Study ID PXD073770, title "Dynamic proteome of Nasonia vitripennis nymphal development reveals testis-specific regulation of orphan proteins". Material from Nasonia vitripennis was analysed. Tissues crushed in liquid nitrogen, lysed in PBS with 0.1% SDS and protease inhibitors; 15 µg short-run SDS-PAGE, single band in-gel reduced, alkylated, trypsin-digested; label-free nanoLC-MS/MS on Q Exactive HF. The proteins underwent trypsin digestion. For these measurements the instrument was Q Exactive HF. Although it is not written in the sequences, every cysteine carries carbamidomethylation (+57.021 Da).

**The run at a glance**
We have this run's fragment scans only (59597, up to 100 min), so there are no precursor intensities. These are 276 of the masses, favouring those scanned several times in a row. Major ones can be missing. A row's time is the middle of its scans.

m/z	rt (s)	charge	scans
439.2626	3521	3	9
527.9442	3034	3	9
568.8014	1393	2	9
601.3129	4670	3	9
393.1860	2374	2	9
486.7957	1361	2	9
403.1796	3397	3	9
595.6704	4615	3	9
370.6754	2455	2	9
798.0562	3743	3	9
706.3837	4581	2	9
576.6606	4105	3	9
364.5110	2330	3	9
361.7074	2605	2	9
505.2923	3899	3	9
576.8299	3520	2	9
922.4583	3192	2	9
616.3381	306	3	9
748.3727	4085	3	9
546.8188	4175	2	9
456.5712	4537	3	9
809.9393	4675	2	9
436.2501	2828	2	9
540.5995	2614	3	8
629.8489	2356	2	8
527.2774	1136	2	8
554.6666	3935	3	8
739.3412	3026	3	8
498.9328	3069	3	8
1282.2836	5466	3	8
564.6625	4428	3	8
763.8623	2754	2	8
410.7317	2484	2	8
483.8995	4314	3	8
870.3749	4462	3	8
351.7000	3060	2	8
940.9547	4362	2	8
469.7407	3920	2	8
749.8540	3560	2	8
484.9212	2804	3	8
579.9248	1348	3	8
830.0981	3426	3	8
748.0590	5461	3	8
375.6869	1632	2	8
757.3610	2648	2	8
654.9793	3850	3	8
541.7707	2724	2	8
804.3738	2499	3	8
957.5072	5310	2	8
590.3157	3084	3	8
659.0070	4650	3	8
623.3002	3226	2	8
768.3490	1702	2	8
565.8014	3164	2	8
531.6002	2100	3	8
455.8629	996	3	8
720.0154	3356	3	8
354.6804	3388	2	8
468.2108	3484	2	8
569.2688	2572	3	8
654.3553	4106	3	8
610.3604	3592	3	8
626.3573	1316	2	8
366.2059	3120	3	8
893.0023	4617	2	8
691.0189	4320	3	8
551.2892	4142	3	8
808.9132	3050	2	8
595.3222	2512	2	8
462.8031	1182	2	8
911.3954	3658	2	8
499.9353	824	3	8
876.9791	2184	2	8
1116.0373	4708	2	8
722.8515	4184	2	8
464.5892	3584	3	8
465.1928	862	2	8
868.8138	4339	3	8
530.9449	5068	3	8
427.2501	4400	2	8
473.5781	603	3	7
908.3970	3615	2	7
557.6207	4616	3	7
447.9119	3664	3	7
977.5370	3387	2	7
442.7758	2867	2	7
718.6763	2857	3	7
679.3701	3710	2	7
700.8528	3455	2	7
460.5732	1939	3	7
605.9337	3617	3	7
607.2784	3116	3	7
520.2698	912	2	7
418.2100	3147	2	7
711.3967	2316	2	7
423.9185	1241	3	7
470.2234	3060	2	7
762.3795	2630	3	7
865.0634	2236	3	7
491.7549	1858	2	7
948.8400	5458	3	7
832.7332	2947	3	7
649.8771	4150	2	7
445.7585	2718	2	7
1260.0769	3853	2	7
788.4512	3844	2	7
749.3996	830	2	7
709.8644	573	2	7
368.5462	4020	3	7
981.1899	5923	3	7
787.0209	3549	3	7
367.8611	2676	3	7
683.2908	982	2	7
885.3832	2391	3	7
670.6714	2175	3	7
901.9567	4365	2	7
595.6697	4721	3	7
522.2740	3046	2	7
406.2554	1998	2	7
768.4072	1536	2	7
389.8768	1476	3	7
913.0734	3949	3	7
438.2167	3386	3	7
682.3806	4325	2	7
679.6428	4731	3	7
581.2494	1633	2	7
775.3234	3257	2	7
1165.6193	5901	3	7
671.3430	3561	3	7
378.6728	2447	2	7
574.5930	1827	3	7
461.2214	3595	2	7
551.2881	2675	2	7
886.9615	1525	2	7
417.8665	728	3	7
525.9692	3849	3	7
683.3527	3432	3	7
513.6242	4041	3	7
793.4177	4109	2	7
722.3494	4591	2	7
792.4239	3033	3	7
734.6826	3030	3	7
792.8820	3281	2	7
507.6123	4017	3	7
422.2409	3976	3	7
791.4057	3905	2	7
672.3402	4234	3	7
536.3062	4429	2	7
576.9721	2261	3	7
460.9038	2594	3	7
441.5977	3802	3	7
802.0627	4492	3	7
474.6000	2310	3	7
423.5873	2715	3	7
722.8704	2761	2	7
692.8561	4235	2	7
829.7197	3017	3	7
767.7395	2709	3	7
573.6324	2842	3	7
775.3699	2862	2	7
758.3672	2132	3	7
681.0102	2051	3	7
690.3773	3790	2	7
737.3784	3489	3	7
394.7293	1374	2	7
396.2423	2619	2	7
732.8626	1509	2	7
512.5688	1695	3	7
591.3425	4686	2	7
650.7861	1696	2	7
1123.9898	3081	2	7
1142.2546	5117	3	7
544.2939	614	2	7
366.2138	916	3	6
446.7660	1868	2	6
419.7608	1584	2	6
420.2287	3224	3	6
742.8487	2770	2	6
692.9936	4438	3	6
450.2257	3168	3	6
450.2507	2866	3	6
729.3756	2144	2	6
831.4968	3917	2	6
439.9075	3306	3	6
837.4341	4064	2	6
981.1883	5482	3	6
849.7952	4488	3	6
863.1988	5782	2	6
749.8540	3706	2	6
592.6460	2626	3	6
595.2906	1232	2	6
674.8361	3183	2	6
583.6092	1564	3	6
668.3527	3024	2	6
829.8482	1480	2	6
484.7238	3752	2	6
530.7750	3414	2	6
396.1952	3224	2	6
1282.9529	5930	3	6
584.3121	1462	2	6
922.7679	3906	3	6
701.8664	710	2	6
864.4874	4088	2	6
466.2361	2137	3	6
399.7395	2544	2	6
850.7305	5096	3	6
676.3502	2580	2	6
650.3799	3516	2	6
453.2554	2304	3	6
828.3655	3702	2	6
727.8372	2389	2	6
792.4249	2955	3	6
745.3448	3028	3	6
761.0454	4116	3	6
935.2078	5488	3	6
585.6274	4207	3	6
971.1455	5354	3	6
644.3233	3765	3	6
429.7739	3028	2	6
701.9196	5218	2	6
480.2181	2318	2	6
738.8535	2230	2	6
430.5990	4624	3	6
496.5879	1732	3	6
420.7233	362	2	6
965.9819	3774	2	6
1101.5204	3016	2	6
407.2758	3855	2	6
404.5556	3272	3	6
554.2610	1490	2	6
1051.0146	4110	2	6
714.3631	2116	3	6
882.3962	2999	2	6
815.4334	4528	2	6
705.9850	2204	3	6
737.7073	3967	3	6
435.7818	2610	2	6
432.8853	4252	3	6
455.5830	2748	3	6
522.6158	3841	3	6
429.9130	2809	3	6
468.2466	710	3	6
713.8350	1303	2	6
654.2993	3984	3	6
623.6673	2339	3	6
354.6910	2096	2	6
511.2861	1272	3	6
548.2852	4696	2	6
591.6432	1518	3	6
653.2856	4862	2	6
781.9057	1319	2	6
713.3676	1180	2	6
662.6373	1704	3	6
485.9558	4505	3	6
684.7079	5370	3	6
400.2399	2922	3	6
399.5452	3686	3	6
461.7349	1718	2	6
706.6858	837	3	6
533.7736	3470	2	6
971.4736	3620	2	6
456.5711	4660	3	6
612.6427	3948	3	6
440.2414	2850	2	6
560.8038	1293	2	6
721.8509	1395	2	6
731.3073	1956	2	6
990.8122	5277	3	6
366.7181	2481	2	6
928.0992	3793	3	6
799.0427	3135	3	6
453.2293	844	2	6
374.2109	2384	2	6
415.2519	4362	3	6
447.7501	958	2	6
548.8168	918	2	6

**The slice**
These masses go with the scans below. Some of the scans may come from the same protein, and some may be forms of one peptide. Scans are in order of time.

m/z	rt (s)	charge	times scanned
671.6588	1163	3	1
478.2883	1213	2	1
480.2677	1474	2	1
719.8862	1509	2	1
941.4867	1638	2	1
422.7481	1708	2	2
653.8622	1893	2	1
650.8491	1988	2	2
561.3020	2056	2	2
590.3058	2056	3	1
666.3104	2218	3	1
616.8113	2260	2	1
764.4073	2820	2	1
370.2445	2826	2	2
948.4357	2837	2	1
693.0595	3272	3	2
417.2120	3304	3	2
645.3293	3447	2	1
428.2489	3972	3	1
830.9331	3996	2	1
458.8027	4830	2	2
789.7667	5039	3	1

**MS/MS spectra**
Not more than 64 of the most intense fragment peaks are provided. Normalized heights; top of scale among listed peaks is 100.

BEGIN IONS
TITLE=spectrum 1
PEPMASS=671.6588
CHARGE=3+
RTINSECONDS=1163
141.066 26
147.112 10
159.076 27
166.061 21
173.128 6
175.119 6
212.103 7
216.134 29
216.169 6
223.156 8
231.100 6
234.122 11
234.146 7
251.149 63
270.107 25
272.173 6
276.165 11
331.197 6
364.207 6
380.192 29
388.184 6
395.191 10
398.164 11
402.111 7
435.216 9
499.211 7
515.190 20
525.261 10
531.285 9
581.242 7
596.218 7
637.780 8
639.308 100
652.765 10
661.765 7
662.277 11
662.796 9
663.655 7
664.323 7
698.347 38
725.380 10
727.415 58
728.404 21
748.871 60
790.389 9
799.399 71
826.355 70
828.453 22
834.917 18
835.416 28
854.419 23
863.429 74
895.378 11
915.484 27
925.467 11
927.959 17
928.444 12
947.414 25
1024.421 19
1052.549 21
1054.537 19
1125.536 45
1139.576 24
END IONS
Peak identities:
863.429 y18++
799.399 y16++
748.871 y15++
727.415 y7+
698.347 y14++
835.416 y17++ iso1
159.076 b2+
915.484 y9+
141.066 b2-H2O+
270.107 b3-H2O+
1139.576 y11+
854.419 y18-H2O++
828.453 y8+
1052.549 y10+
834.917 y17++
927.959 y19++
398.164 b5-H2O+
531.285 y5+
790.389 y16-H2O++
499.211 b6-H2O+
272.173 y2+
231.100 internal-TE
364.207 y7++
175.119 y1+
Top candidate: GTEGATTGAQSHSTPVTSAPR [almost certain, 99%]
Protein: Nucleosome-remodeling factor subunit NURF301 (A0A7M7TAX7)

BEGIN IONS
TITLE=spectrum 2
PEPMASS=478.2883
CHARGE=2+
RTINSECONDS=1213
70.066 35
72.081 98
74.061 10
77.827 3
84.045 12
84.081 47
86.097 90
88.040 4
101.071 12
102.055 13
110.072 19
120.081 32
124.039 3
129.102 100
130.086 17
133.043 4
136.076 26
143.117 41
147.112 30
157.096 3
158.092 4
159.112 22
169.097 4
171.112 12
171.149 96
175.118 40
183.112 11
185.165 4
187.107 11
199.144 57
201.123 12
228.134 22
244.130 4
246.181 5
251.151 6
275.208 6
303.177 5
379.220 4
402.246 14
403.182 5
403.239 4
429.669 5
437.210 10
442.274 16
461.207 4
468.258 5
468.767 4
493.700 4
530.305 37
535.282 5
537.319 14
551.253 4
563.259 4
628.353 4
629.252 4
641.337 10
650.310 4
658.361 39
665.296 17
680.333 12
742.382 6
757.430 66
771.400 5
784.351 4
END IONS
Peak identities:
72.081 imm(V)
171.149 a2+
757.430 y6+
199.144 b2+
175.118 y1+
658.361 y5+
530.305 y4+
402.246 y3+
101.071 imm(Q)
84.045 imm(Q-NH3)
641.337 y5-NH3+
303.177 y2+
158.092 y1-NH3+
379.220 y6++
Top candidate: VVVQQVQR [almost certain, 99%]
Protein: Nucleosome-remodeling factor subunit NURF301 (A0A7M7TAX7)

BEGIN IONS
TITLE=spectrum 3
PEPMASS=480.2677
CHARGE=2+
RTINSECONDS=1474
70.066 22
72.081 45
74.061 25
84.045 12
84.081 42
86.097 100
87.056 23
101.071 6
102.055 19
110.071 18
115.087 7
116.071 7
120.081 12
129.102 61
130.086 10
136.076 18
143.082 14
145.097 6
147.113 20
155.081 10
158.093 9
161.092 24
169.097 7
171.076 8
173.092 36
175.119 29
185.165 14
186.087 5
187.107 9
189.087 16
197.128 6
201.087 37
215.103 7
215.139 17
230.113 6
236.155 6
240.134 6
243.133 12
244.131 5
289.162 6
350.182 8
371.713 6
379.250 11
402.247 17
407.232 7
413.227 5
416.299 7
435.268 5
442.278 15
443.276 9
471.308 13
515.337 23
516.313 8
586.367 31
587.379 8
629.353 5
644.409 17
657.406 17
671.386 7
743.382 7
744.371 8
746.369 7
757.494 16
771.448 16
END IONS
Peak identities:
86.097 imm(L/I)
586.367 y5+
175.119 y1+
74.061 a1+
161.092 a2+
87.056 imm(N)
402.247 y3+
657.406 y6+
189.087 b2+
771.448 y7+
158.093 y1-NH3+
171.076 b2-H2O+
289.162 y2+
Top candidate: TSNAAILNR [almost certain, 99%]
Protein: Uncharacterized protein (100679311, A0A7M7GBV0)

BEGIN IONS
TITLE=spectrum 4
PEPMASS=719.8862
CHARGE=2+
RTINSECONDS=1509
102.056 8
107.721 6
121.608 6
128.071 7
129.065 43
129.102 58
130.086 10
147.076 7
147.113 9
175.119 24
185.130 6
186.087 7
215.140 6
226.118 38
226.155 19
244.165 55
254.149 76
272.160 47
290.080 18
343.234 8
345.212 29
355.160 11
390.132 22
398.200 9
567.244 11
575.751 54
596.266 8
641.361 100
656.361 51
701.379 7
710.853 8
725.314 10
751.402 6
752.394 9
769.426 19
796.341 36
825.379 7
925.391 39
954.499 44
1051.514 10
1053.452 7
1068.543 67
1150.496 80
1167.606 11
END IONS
Peak identities:
641.361 y6+
254.149 b3-H2O+
1068.543 y10+
129.102 y1-H2O+
244.165 y2+
272.160 b3+
954.499 y9+
226.118 internal-QP
345.212 y3+
769.426 y7+
226.155 y2-H2O+
1167.606 y11+
130.086 y1-NH3+
1051.514 y10-NH3+
398.200 internal-PAQT
147.113 y1+
752.394 y7-NH3+
186.087 internal-GQ
751.402 y7-H2O+
Top candidate: ASIVNGQQPAQTPK [almost certain, 99%]
Protein: Nucleosome-remodeling factor subunit NURF301 (A0A7M7TAX7)

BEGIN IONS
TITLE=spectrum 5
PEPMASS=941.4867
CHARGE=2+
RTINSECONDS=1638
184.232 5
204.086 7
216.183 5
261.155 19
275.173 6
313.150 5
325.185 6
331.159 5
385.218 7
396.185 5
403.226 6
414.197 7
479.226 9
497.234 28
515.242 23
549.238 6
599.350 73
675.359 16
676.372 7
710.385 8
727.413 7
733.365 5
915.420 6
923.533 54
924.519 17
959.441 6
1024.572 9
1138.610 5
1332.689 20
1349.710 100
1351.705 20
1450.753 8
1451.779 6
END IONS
Peak identities:
1349.710 y12+
599.350 y5+
923.533 y8+
515.242 b6-H2O+
1332.689 y12-NH3+
675.359 y12++
1024.572 y9+
1450.753 y13+
710.385 y6-NH3+
385.218 y3-H2O+
414.197 b5-H2O+
727.413 y6+
403.226 y3+
275.173 y2+
959.441 b10+
325.185 internal-PVQ
1138.610 y10+
331.159 internal-TGTA
313.150 internal-TPN
Top candidate: TTGTATPNNTPVQPVQQK [almost certain, 98%]
Protein: Nucleosome-remodeling factor subunit NURF301 (A0A7M7TAX7)

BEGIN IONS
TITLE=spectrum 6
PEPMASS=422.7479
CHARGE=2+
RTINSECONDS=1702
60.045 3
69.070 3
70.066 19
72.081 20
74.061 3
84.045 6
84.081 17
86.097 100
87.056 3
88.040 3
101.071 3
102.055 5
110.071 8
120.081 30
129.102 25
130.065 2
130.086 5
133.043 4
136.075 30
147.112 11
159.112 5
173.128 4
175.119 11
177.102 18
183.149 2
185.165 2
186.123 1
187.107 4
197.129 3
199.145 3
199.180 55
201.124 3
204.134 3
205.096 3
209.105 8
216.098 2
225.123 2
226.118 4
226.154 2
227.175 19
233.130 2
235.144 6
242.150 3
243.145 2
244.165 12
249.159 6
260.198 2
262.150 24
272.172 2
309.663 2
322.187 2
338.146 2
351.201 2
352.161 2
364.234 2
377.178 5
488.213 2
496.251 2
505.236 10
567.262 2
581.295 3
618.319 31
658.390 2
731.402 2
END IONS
Peak identities:
86.097 imm(L/I)
199.180 a2+
618.319 y5+
262.150 y2+
227.175 b2+
175.119 y1+
505.236 y4+
84.045 imm(Q-NH3)
377.178 y3+
101.071 imm(Q)
88.040 imm(D)
242.150 internal-LQ
60.045 imm(S)
731.402 y6+
309.663 y5++
488.213 y4-NH3+
Top candidate: IILQDSR [almost certain, 99%]
Protein: Small nuclear ribonucleoprotein-associated protein (A0A7M7Q9J3)

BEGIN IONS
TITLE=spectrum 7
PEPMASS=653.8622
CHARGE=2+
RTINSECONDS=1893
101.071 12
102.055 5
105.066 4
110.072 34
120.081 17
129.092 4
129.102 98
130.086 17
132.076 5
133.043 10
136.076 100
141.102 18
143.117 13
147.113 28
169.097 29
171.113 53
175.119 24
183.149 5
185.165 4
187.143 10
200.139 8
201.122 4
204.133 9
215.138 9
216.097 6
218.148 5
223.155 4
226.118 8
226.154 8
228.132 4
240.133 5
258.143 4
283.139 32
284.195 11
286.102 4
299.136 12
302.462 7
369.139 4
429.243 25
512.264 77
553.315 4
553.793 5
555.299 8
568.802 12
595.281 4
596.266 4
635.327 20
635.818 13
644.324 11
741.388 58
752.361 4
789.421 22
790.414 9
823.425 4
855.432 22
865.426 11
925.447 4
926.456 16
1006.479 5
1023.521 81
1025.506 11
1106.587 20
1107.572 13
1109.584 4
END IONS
Peak identities:
129.102 y1-H2O+
1023.521 y10+
512.264 y10++
741.388 y7+
171.113 b2+
283.139 internal-PAN
147.113 y1+
429.243 y4+
855.432 y8+
130.086 y1-NH3+
926.456 y9+
143.117 a2+
101.071 imm(Q)
568.802 y11++
284.195 b3+
644.324 y6+
204.133 y2+
1006.479 y10-NH3+
595.281 internal-PANPNT
Top candidate: VAIPANPNTPQGK [almost certain, 99%]
Protein: Nucleosome-remodeling factor subunit NURF301 (A0A7M7TAX7)

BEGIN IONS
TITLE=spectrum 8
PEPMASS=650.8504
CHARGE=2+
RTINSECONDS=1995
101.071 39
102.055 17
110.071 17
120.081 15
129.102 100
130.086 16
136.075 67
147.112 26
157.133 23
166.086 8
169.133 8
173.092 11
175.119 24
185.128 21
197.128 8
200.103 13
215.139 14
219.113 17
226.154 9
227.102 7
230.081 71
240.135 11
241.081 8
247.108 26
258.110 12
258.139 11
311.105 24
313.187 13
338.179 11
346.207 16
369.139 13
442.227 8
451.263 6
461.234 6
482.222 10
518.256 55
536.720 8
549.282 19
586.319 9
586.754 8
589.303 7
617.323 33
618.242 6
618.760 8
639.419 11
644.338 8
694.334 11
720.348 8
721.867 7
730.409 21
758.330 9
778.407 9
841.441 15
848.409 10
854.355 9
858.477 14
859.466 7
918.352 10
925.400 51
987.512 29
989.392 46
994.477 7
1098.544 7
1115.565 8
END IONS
Peak identities:
129.102 y1-H2O+
518.256 y5+
101.071 imm(Q)
617.323 y6+
987.512 y9+
147.112 y1+
157.133 a2+
730.409 y7+
185.128 b2+
549.282 y10-H2O++
102.055 imm(E)
346.207 y3+
130.086 y1-NH3+
841.441 y8-NH3+
313.187 b3+
442.227 b4+
1115.565 y10+
1098.544 y10-NH3+
461.234 y4+
Top candidate: LAQEQLVGDAQK selected as M+1 [almost certain, 99%]
Protein: Uncharacterized protein (100679311, A0A7M7GBV0)

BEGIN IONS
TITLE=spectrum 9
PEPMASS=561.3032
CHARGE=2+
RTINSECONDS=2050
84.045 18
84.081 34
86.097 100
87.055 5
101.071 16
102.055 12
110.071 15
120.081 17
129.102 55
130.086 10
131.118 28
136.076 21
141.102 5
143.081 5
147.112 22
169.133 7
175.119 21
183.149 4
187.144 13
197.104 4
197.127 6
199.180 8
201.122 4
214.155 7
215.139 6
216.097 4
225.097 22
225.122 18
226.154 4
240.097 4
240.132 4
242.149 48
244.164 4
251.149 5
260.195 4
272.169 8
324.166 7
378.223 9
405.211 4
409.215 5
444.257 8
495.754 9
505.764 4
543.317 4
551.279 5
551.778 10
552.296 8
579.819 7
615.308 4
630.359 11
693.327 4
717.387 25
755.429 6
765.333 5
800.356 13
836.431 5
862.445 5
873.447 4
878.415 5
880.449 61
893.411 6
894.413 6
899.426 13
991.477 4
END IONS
Peak identities:
86.097 imm(L/I)
880.449 y8+
242.149 b2+
717.387 y7+
136.076 imm(Y)
175.119 y1+
225.122 b2-NH3+
84.045 imm(Q-NH3)
101.071 imm(Q)
630.359 y6+
495.754 y9-H2O++
272.169 y2+
552.296 prec-H2O++
444.257 y4+
214.155 a2+
862.445 y8-H2O+
201.122 internal-VT
991.477 y9-NH3+
405.211 b3+
543.317 y5+
Top candidate: LQYSSVTAPR [almost certain, 99%]
Protein: mRNA decay factor PAT1 domain-containing protein (A0A7M7PUP9)

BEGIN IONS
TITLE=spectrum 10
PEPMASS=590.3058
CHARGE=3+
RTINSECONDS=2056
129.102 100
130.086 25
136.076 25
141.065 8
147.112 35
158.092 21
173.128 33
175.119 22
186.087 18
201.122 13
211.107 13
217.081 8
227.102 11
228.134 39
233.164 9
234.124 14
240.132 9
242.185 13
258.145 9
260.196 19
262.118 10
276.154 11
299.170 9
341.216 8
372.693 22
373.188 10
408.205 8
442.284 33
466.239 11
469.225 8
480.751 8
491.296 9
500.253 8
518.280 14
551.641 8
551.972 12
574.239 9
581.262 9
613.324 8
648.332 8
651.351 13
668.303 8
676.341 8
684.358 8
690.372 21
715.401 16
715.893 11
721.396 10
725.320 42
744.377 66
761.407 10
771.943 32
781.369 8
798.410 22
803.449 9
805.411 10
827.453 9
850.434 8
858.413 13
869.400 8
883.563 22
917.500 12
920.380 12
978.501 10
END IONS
Peak identities:
129.102 y1-H2O+
744.377 y6+
147.112 y1+
130.086 y1-NH3+
372.693 y6++
798.410 b7+
158.092 a2+
186.087 b2+
518.280 y4+
858.413 y7+
276.154 y2+
258.145 y2-H2O+
299.170 b3+
781.369 b7-NH3+
684.358 b6+
469.225 internal-PEIE
Top candidate: NALKQENLNPEIEEK [almost certain, 99%]
Protein: Nucleosome-remodeling factor subunit NURF301 (A0A7M7TAX7)

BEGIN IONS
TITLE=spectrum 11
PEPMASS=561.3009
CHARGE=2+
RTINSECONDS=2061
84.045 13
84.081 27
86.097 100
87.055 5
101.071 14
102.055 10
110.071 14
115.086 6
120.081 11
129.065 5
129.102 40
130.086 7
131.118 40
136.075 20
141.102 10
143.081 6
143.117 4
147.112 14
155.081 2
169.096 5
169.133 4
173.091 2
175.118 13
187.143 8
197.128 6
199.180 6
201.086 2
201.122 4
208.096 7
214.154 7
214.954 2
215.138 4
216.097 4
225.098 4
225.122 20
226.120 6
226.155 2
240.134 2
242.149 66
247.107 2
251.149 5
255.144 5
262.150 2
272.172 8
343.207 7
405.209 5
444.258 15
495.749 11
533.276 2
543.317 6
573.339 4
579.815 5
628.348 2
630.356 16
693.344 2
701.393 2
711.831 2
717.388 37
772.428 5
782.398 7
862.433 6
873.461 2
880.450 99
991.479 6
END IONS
The same precursor as scan 9 and at about the same time. Recurring here: scan 9's b3+, y1+, y2+, y4+, y5+, y6+, y7+ and y8+.
Peak identities:
86.097 imm(L/I)
880.450 y8+
242.149 b2+
717.388 y7+
225.122 b2-NH3+
136.075 imm(Y)
630.356 y6+
444.258 y4+
101.071 imm(Q)
84.045 imm(Q-NH3)
175.118 y1+
495.749 y9-H2O++
141.102 internal-AP-CO
272.172 y2+
214.154 a2+
343.207 y3+
543.317 y5+
991.479 y9-NH3+
862.433 y8-H2O+
405.209 b3+
169.096 internal-AP
255.144 y2-NH3+
201.122 internal-VT
155.081 internal-TA-H2O
173.091 internal-TA
Top candidate: LQYSSVTAPR [almost certain, 99%]
Protein: mRNA decay factor PAT1 domain-containing protein (A0A7M7PUP9)

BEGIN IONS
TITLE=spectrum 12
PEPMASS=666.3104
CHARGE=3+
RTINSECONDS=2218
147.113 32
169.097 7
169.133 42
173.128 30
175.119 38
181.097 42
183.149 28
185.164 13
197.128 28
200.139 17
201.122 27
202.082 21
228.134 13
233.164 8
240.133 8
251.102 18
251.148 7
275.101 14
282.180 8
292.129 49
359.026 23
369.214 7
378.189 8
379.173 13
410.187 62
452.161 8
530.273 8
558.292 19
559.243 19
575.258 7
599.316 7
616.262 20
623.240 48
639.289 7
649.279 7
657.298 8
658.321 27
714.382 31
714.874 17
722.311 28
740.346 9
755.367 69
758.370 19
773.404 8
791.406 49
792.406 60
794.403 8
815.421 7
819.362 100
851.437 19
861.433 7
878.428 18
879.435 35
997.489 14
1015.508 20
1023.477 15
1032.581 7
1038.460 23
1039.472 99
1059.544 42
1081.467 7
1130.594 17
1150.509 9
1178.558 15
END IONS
Peak identities:
819.362 y7+
755.367 y7-CH4SO+
410.187 y7++
623.240 y5+
175.119 y1+
173.128 a2+
722.311 y6+
201.122 b2+
1015.508 b10+
559.243 y5-CH4SO+
758.370 b7+
1178.558 b11+
997.489 b10-H2O+
379.173 y3+
740.346 b7-H2O+
378.189 y7-CH4SO++
Top candidate: LSENGKELGSYPVEDGM[Oxidation]R [highly likely, 90%]
Protein: CAP-Gly domain-containing protein (100115947, A0A7M7GDJ0)

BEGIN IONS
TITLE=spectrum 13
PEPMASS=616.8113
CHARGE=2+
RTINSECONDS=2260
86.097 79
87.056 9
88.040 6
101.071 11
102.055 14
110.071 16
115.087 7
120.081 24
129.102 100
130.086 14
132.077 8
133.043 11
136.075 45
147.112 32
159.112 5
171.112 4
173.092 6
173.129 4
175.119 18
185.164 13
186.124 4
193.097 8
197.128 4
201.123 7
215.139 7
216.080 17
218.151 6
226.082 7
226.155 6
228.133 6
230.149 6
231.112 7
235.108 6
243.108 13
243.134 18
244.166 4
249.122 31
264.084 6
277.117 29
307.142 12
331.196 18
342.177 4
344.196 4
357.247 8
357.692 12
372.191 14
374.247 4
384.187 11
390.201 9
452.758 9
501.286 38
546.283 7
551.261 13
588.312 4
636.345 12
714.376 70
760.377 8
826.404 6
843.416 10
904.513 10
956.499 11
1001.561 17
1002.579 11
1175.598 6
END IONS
Peak identities:
129.102 y1-H2O+
86.097 imm(L/I)
714.376 y7+
147.112 y1+
249.122 a2+
277.117 b2+
120.081 imm(F)
243.134 internal-LE
331.196 y3+
102.055 a1+
372.191 b3-H2O+
130.086 y1-NH3+
357.692 y7++
384.187 internal-PASQ
101.071 imm(Q)
956.499 y9+
843.416 y8+
390.201 b3+
215.139 internal-LE-CO
546.283 y5+
Top candidate: EFLEPASQPSK [almost certain, 98%]
Protein: mRNA decay factor PAT1 domain-containing protein (A0A7M7PUP9)

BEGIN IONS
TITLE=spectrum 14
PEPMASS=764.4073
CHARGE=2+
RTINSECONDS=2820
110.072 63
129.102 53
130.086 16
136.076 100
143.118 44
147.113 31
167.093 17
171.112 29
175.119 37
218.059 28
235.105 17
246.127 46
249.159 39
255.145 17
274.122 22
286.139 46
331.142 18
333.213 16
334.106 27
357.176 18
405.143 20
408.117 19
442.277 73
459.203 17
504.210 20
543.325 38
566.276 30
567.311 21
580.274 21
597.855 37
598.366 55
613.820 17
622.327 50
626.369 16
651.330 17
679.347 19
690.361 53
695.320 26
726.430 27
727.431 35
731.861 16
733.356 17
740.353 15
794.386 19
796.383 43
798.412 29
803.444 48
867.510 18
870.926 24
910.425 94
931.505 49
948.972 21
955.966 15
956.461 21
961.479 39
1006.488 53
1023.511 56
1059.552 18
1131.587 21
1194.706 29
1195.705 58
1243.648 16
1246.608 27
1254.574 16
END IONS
Peak identities:
442.277 y4+
690.361 y6+
622.327 y11++
931.505 y8+
803.444 y7+
143.118 a2+
543.325 y5+
175.119 y1+
171.112 b2+
580.274 b7-NH3+
679.347 y13++
1059.552 y9+
867.510 y8-CH4SO+
613.820 y11-NH3++
1243.648 y11+
Top candidate: GIGGPSQQIM[Oxidation]TPGIR [highly likely, 90%]
Protein: Small nuclear ribonucleoprotein-associated protein (A0A7M7Q9J3)
Apparently also in the isolation window: VADAM[Oxidation]INGGDSFSVK (2+), giving y1+ 147.113, b3+ 286.139, y3+ 333.213, b4+ 357.176, b5+ 504.210, y5+ 567.311, y8+ 796.383, y9+ 910.425, y10+ 1023.511

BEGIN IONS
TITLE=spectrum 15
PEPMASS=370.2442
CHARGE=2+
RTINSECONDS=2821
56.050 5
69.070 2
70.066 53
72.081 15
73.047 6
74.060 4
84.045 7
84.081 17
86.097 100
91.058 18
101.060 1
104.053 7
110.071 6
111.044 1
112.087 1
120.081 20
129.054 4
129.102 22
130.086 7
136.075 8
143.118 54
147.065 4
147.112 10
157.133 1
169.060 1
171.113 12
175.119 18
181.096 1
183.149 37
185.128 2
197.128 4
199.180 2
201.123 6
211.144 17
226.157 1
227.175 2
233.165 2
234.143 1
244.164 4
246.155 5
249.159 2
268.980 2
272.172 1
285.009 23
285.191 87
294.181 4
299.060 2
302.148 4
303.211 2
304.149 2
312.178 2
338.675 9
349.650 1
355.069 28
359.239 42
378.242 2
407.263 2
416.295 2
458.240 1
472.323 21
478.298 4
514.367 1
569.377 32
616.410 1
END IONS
Peak identities:
86.097 imm(L/I)
285.191 y5++
143.118 a2+
70.066 imm(P)
359.239 y3+
183.149 internal-LP-CO
569.377 y5+
472.323 y4+
175.119 y1+
211.144 internal-LP
171.113 b2+
246.155 y2+
199.180 internal-II-CO
227.175 internal-II
185.128 internal-IA
112.087 imm(R-NH3)
157.133 internal-IA-CO
Top candidate: GLPIIAR [more likely than not, 65%]; alternatively GLPLLAR [less likely, 5%]
Protein: mRNA decay factor PAT1 domain-containing protein (A0A7M7PUP9), if the peptide is right

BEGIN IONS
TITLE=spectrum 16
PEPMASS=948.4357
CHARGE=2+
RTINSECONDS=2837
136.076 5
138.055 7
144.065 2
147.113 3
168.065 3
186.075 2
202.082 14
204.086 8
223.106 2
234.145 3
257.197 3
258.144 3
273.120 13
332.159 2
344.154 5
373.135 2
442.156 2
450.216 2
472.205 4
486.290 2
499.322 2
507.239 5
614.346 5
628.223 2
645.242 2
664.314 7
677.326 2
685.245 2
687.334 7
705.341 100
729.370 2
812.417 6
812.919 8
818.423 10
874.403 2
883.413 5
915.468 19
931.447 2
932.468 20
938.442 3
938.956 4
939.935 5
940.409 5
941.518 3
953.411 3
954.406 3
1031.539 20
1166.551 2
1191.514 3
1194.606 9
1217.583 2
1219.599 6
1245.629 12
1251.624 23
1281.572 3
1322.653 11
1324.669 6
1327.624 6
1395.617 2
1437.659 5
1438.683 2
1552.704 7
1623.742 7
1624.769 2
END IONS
Peak identities:
705.341 y7+
1251.624 y12+
932.468 y9+
1031.539 y10+
202.082 b2+
273.120 b3+
1322.653 y13+
818.423 y8+
1194.606 y11+
687.334 y7-H2O+
1552.704 y15+
1623.742 y16+
939.935 prec-NH3++
136.076 imm(Y)
507.239 y5+
344.154 b4+
1437.659 y14+
472.205 internal-PTGSE
147.113 y1+
1191.514 b12+
234.145 y2+
373.135 internal-AADD
645.242 b7+
450.216 y4+
685.245 b8-NH3+
628.223 b7-NH3+
442.156 b5-NH3+
Top candidate: NSAADDAGYVNIPTGSESK [almost certain, 99%]
Protein: Uncharacterized protein (103316630, A0A7M7HC77)
Apparently also in the isolation window: KKEIDDLVM[Oxidation]ECLQEK (2+), giving b2+ 257.197, b4+ 499.322, b5+ 614.346, y5+ 677.326, y11+ 1395.617

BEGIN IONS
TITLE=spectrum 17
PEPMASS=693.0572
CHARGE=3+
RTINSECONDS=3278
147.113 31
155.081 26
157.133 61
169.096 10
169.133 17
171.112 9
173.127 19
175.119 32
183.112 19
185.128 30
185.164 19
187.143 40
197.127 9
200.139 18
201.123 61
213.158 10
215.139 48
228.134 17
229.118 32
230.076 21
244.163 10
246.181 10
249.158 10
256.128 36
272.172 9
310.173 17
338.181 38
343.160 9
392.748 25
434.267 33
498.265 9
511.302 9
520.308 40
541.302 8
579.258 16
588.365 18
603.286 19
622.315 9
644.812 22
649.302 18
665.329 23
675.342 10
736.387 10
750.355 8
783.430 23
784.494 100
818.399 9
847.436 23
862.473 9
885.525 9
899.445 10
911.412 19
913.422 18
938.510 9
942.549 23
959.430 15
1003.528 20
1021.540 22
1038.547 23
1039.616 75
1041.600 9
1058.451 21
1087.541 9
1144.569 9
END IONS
Peak identities:
784.494 y7+
1039.616 y10+
157.133 a2+
201.123 internal-VT
520.308 y10++
256.128 internal-PGT
434.267 y8-H2O++
147.113 y1+
185.128 b2+
155.081 internal-PG
392.748 y7++
942.549 y9+
1038.547 b10+
783.430 b7+
1021.540 b10-NH3+
173.127 internal-VT-CO
185.164 internal-LV-CO
183.112 internal-VT-H2O
200.139 internal-NL-CO
588.365 y5+
228.134 internal-NL
169.133 internal-PV-CO
244.163 y4++
246.181 y2+
213.158 internal-LV
736.387 b15-H2O++
885.525 y8+
197.127 internal-PV
938.510 y18-NH3++
862.473 b8-H2O+
511.302 y10-H2O++
541.302 b5+
Top candidate: ALENLKNPGTPGTPVTQLVK [almost certain, 99%]
Protein: Nucleosome-remodeling factor subunit NURF301 (A0A7M7TAX7)

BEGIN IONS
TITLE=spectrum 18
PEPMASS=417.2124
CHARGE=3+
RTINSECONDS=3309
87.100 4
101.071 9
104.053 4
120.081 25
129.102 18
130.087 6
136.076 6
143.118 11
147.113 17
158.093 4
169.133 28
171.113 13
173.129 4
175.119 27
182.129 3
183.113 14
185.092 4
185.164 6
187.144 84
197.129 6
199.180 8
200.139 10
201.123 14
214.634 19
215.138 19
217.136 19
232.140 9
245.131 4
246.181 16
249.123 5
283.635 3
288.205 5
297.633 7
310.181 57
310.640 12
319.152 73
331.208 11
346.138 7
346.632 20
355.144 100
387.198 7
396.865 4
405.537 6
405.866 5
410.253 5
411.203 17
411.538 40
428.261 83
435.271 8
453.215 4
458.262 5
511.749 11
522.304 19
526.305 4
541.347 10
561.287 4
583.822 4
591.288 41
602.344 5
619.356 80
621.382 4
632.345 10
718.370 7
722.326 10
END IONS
Peak identities:
428.261 b3+
411.538 prec-NH3+++
214.634 b3++
129.102 y1-H2O+
147.113 y1+
411.203 prec-H2O+++
130.087 y1-NH3+
410.253 b3-H2O+
104.053 imm(M)
561.287 y5+
Top candidate: WLKNM[Oxidation]EDIGK [more likely than not, 70%]
Protein: NAD-dependent protein deacylase (A0A7M7LND0), if the peptide is right

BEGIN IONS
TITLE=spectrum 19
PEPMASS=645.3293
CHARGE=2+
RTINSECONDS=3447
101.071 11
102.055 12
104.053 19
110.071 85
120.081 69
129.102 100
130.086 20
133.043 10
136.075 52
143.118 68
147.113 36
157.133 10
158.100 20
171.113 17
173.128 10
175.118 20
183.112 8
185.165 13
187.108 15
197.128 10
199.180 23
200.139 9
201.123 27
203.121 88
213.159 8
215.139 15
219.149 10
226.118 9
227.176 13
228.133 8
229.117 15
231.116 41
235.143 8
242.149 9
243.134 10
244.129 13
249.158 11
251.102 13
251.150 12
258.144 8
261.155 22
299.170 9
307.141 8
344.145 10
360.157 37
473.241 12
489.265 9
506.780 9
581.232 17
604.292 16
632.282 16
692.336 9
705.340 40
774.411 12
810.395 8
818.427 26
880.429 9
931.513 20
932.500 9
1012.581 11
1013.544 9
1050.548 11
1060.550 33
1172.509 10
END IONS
Peak identities: none
Top candidate: no confident match

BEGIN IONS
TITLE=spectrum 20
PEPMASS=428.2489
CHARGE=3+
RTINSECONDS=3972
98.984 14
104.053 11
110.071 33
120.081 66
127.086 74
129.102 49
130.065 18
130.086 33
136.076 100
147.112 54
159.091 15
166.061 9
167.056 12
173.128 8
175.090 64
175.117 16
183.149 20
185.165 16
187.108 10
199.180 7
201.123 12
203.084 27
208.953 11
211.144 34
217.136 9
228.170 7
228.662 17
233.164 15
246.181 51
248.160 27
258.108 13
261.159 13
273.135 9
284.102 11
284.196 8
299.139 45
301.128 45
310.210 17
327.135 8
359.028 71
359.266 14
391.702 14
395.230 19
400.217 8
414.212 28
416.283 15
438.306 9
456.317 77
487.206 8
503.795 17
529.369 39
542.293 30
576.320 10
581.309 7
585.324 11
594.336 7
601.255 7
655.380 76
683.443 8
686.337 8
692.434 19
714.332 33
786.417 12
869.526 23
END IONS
Peak identities:
136.076 imm(Y)
456.317 y4+
147.112 y1+
246.181 y2+
129.102 y1-H2O+
714.332 b5+
130.086 y1-NH3+
110.071 imm(H)
414.212 b3+
869.526 y7+
228.662 y4++
310.210 internal-PLV
503.795 y8++
159.091 imm(W)
359.266 y3+
585.324 y9++
438.306 y4-H2O+
683.443 y6+
487.206 internal-YHW
686.337 a5+
228.170 y2-H2O+
Top candidate: IYHWNLPLVK [almost certain, 99%]
Protein: Uncharacterized protein (100679311, A0A7M7GBV0)
Apparently also in the isolation window: AMLFFTK (2+), giving b2+ 203.084, y2+ 248.160, y3+ 395.230, y4+ 542.293, y5+ 655.380, y6+ 786.417

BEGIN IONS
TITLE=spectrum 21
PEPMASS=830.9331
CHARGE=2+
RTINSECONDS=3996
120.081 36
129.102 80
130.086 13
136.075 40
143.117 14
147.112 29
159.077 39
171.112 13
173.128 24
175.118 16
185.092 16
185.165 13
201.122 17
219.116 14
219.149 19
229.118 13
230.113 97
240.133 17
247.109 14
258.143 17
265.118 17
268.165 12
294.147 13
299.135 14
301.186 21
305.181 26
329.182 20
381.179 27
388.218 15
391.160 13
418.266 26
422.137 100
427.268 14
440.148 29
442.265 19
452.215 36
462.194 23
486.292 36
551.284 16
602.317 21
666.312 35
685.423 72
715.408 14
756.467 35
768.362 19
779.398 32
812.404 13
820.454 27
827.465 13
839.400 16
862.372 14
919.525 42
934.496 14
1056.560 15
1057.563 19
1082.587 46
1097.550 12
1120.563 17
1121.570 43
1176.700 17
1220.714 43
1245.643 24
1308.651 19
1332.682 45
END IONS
Peak identities:
230.113 b3+
129.102 y1-H2O+
685.423 y7+
1082.587 y10+
1332.682 y12+
919.525 y9+
136.075 imm(Y)
159.077 b2+
756.467 y8+
147.112 y1+
418.266 y4+
305.181 y3+
1245.643 y11+
301.186 a4+
329.182 b4+
240.133 internal-APA
258.143 internal-AVS
130.086 y1-NH3+
268.165 internal-PAV
Top candidate: SAAVSYYYAPAVITGK [almost certain, 99%]
Protein: Uncharacterized protein (100679311, A0A7M7GBV0)
Apparently also in the isolation window: EYM[Oxidation]VNNLIDVASM[Oxidation]K (2+), giving y2+ 294.147, y3+ 381.179, b3+ 440.148, y4+ 452.215, y5+ 551.284, y6+ 666.312, y7+ 779.398, y10+ 1120.563

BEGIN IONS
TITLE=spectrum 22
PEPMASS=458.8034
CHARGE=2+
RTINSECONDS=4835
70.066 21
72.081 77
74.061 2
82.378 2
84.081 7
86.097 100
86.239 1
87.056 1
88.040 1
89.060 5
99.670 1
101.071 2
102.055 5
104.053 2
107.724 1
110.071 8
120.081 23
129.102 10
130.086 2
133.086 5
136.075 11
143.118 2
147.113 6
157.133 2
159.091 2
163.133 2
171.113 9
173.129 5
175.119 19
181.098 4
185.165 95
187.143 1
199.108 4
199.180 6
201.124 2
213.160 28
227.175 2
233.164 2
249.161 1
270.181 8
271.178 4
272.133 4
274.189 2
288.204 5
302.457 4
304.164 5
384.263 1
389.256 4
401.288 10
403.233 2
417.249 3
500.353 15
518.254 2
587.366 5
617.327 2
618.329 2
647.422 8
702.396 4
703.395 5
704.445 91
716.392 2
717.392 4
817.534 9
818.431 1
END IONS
Peak identities:
86.097 imm(L/I)
185.165 a2+
704.445 y6+
72.081 imm(V)
213.160 b2+
120.081 imm(F)
175.119 y1+
500.353 y4+
401.288 y3+
817.534 y7+
171.113 internal-LG
647.422 y5+
270.181 b3+
199.180 internal-LL-CO
288.204 y2+
304.164 internal-GFV
271.178 y2-NH3+
389.256 a4+
417.249 b4+
227.175 internal-LL
143.118 internal-LG-CO
384.263 y3-NH3+
Top candidate: VLGFVLLR [almost certain, 99%]
Protein: Small nuclear ribonucleoprotein-associated protein (A0A7M7Q9J3)

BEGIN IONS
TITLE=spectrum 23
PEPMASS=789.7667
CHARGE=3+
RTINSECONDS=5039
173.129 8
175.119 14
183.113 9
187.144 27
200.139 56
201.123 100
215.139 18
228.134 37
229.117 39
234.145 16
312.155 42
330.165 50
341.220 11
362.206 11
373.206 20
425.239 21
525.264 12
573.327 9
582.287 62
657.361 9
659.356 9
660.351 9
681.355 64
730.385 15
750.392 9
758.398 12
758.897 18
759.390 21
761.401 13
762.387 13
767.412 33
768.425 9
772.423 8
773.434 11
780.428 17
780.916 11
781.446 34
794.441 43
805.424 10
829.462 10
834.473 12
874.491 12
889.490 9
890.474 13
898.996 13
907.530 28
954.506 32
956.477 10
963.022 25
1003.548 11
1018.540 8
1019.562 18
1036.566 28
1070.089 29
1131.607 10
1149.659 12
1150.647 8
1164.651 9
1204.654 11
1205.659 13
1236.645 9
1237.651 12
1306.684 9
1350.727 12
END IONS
Peak identities:
201.123 a2+
681.355 y6+
582.287 y5+
330.165 b3+
794.441 y7+
312.155 b3-H2O+
229.117 b2+
954.506 y16-NH3++
1070.089 y18++
1036.566 y9+
907.530 y8+
187.144 internal-IT-CO
963.022 y16++
425.239 b4-H2O+
215.139 internal-IT
1019.562 y17++
234.145 y2+
898.996 y15++
890.474 y15-NH3++
834.473 y14++
1149.659 y10+
525.264 y4+
1003.548 b17++
362.206 y3+
657.361 b11-H2O++
Top candidate: DITIQEFKDKLELLVGYQSK [almost certain, 99%]
Protein: CAP-Gly domain-containing protein (100115947, A0A7M7GDJ0)

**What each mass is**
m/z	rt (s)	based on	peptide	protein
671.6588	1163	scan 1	GTEGATTGAQSHSTPVTSAPR	Nucleosome-remodeling factor subunit NURF301 (A0A7M7TAX7)
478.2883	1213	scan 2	VVVQQVQR	Nucleosome-remodeling factor subunit NURF301 (A0A7M7TAX7)
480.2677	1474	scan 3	TSNAAILNR	Uncharacterized protein (A0A7M7GBV0)
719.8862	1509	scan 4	ASIVNGQQPAQTPK	Nucleosome-remodeling factor subunit NURF301 (A0A7M7TAX7)
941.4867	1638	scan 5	TTGTATPNNTPVQPVQQK	Nucleosome-remodeling factor subunit NURF301 (A0A7M7TAX7)
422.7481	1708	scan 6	IILQDSR	Small nuclear ribonucleoprotein-associated protein (A0A7M7Q9J3)
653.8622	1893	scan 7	VAIPANPNTPQGK	Nucleosome-remodeling factor subunit NURF301 (A0A7M7TAX7)
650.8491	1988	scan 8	LAQEQLVGDAQK selected as M+1	Uncharacterized protein (A0A7M7GBV0)
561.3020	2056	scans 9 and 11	LQYSSVTAPR	mRNA decay factor PAT1 domain-containing protein (A0A7M7PUP9)
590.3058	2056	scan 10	NALKQENLNPEIEEK	Nucleosome-remodeling factor subunit NURF301 (A0A7M7TAX7)
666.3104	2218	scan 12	LSENGKELGSYPVEDGM[Oxidation]R	CAP-Gly domain-containing protein (A0A7M7GDJ0)
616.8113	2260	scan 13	EFLEPASQPSK	mRNA decay factor PAT1 domain-containing protein (A0A7M7PUP9)
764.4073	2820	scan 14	GIGGPSQQIM[Oxidation]TPGIR	Small nuclear ribonucleoprotein-associated protein (A0A7M7Q9J3)
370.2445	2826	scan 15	GLPIIAR (uncertain)	mRNA decay factor PAT1 domain-containing protein (A0A7M7PUP9), if the peptide is right
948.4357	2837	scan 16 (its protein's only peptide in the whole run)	NSAADDAGYVNIPTGSESK	Uncharacterized protein (A0A7M7HC77) (rests on one peptide)
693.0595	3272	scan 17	ALENLKNPGTPGTPVTQLVK	Nucleosome-remodeling factor subunit NURF301 (A0A7M7TAX7)
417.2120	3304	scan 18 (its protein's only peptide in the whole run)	WLKNM[Oxidation]EDIGK (uncertain)	NAD-dependent protein deacylase (A0A7M7LND0), if the peptide is right (rests on one peptide)
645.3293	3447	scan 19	unlabelled	-
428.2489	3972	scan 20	IYHWNLPLVK	Uncharacterized protein (A0A7M7GBV0)
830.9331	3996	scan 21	SAAVSYYYAPAVITGK	Uncharacterized protein (A0A7M7GBV0)
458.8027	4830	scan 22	VLGFVLLR	Small nuclear ribonucleoprotein-associated protein (A0A7M7Q9J3)
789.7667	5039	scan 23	DITIQEFKDKLELLVGYQSK	CAP-Gly domain-containing protein (A0A7M7GDJ0)

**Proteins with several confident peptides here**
- Scans 1, 2, 4, 5, 7, 10 and 17: 7 peptides of Nucleosome-remodeling factor subunit NURF301 (A0A7M7TAX7). These scans cover residues 1677-1696, 1713-1725, 1785-1802, 2253-2260, 2271-2284, 2309-2323 and 2337-2357 of its 2777 residues.
- Scans 3, 8, 20 and 21: 4 peptides of Uncharacterized protein (100679311, A0A7M7GBV0). These scans cover residues 32-40, 135-144, 184-195 and 292-307 of its 343 residues.
- Scans 6, 14 and 22: 3 peptides of Small nuclear ribonucleoprotein-associated protein (A0A7M7Q9J3). These scans cover residues 19-25, 66-73 and 131-145 of its 217 residues.
- Scans 9, 11 and 13: 2 peptides of mRNA decay factor PAT1 domain-containing protein (A0A7M7PUP9). These scans cover residues 462-471 and 654-664 of its 763 residues. Scan 15 may belong here too.
- Scans 12 and 23: 2 peptides of CAP-Gly domain-containing protein (100115947, A0A7M7GDJ0). These scans cover residues 33-52 and 69-86 of its 243 residues.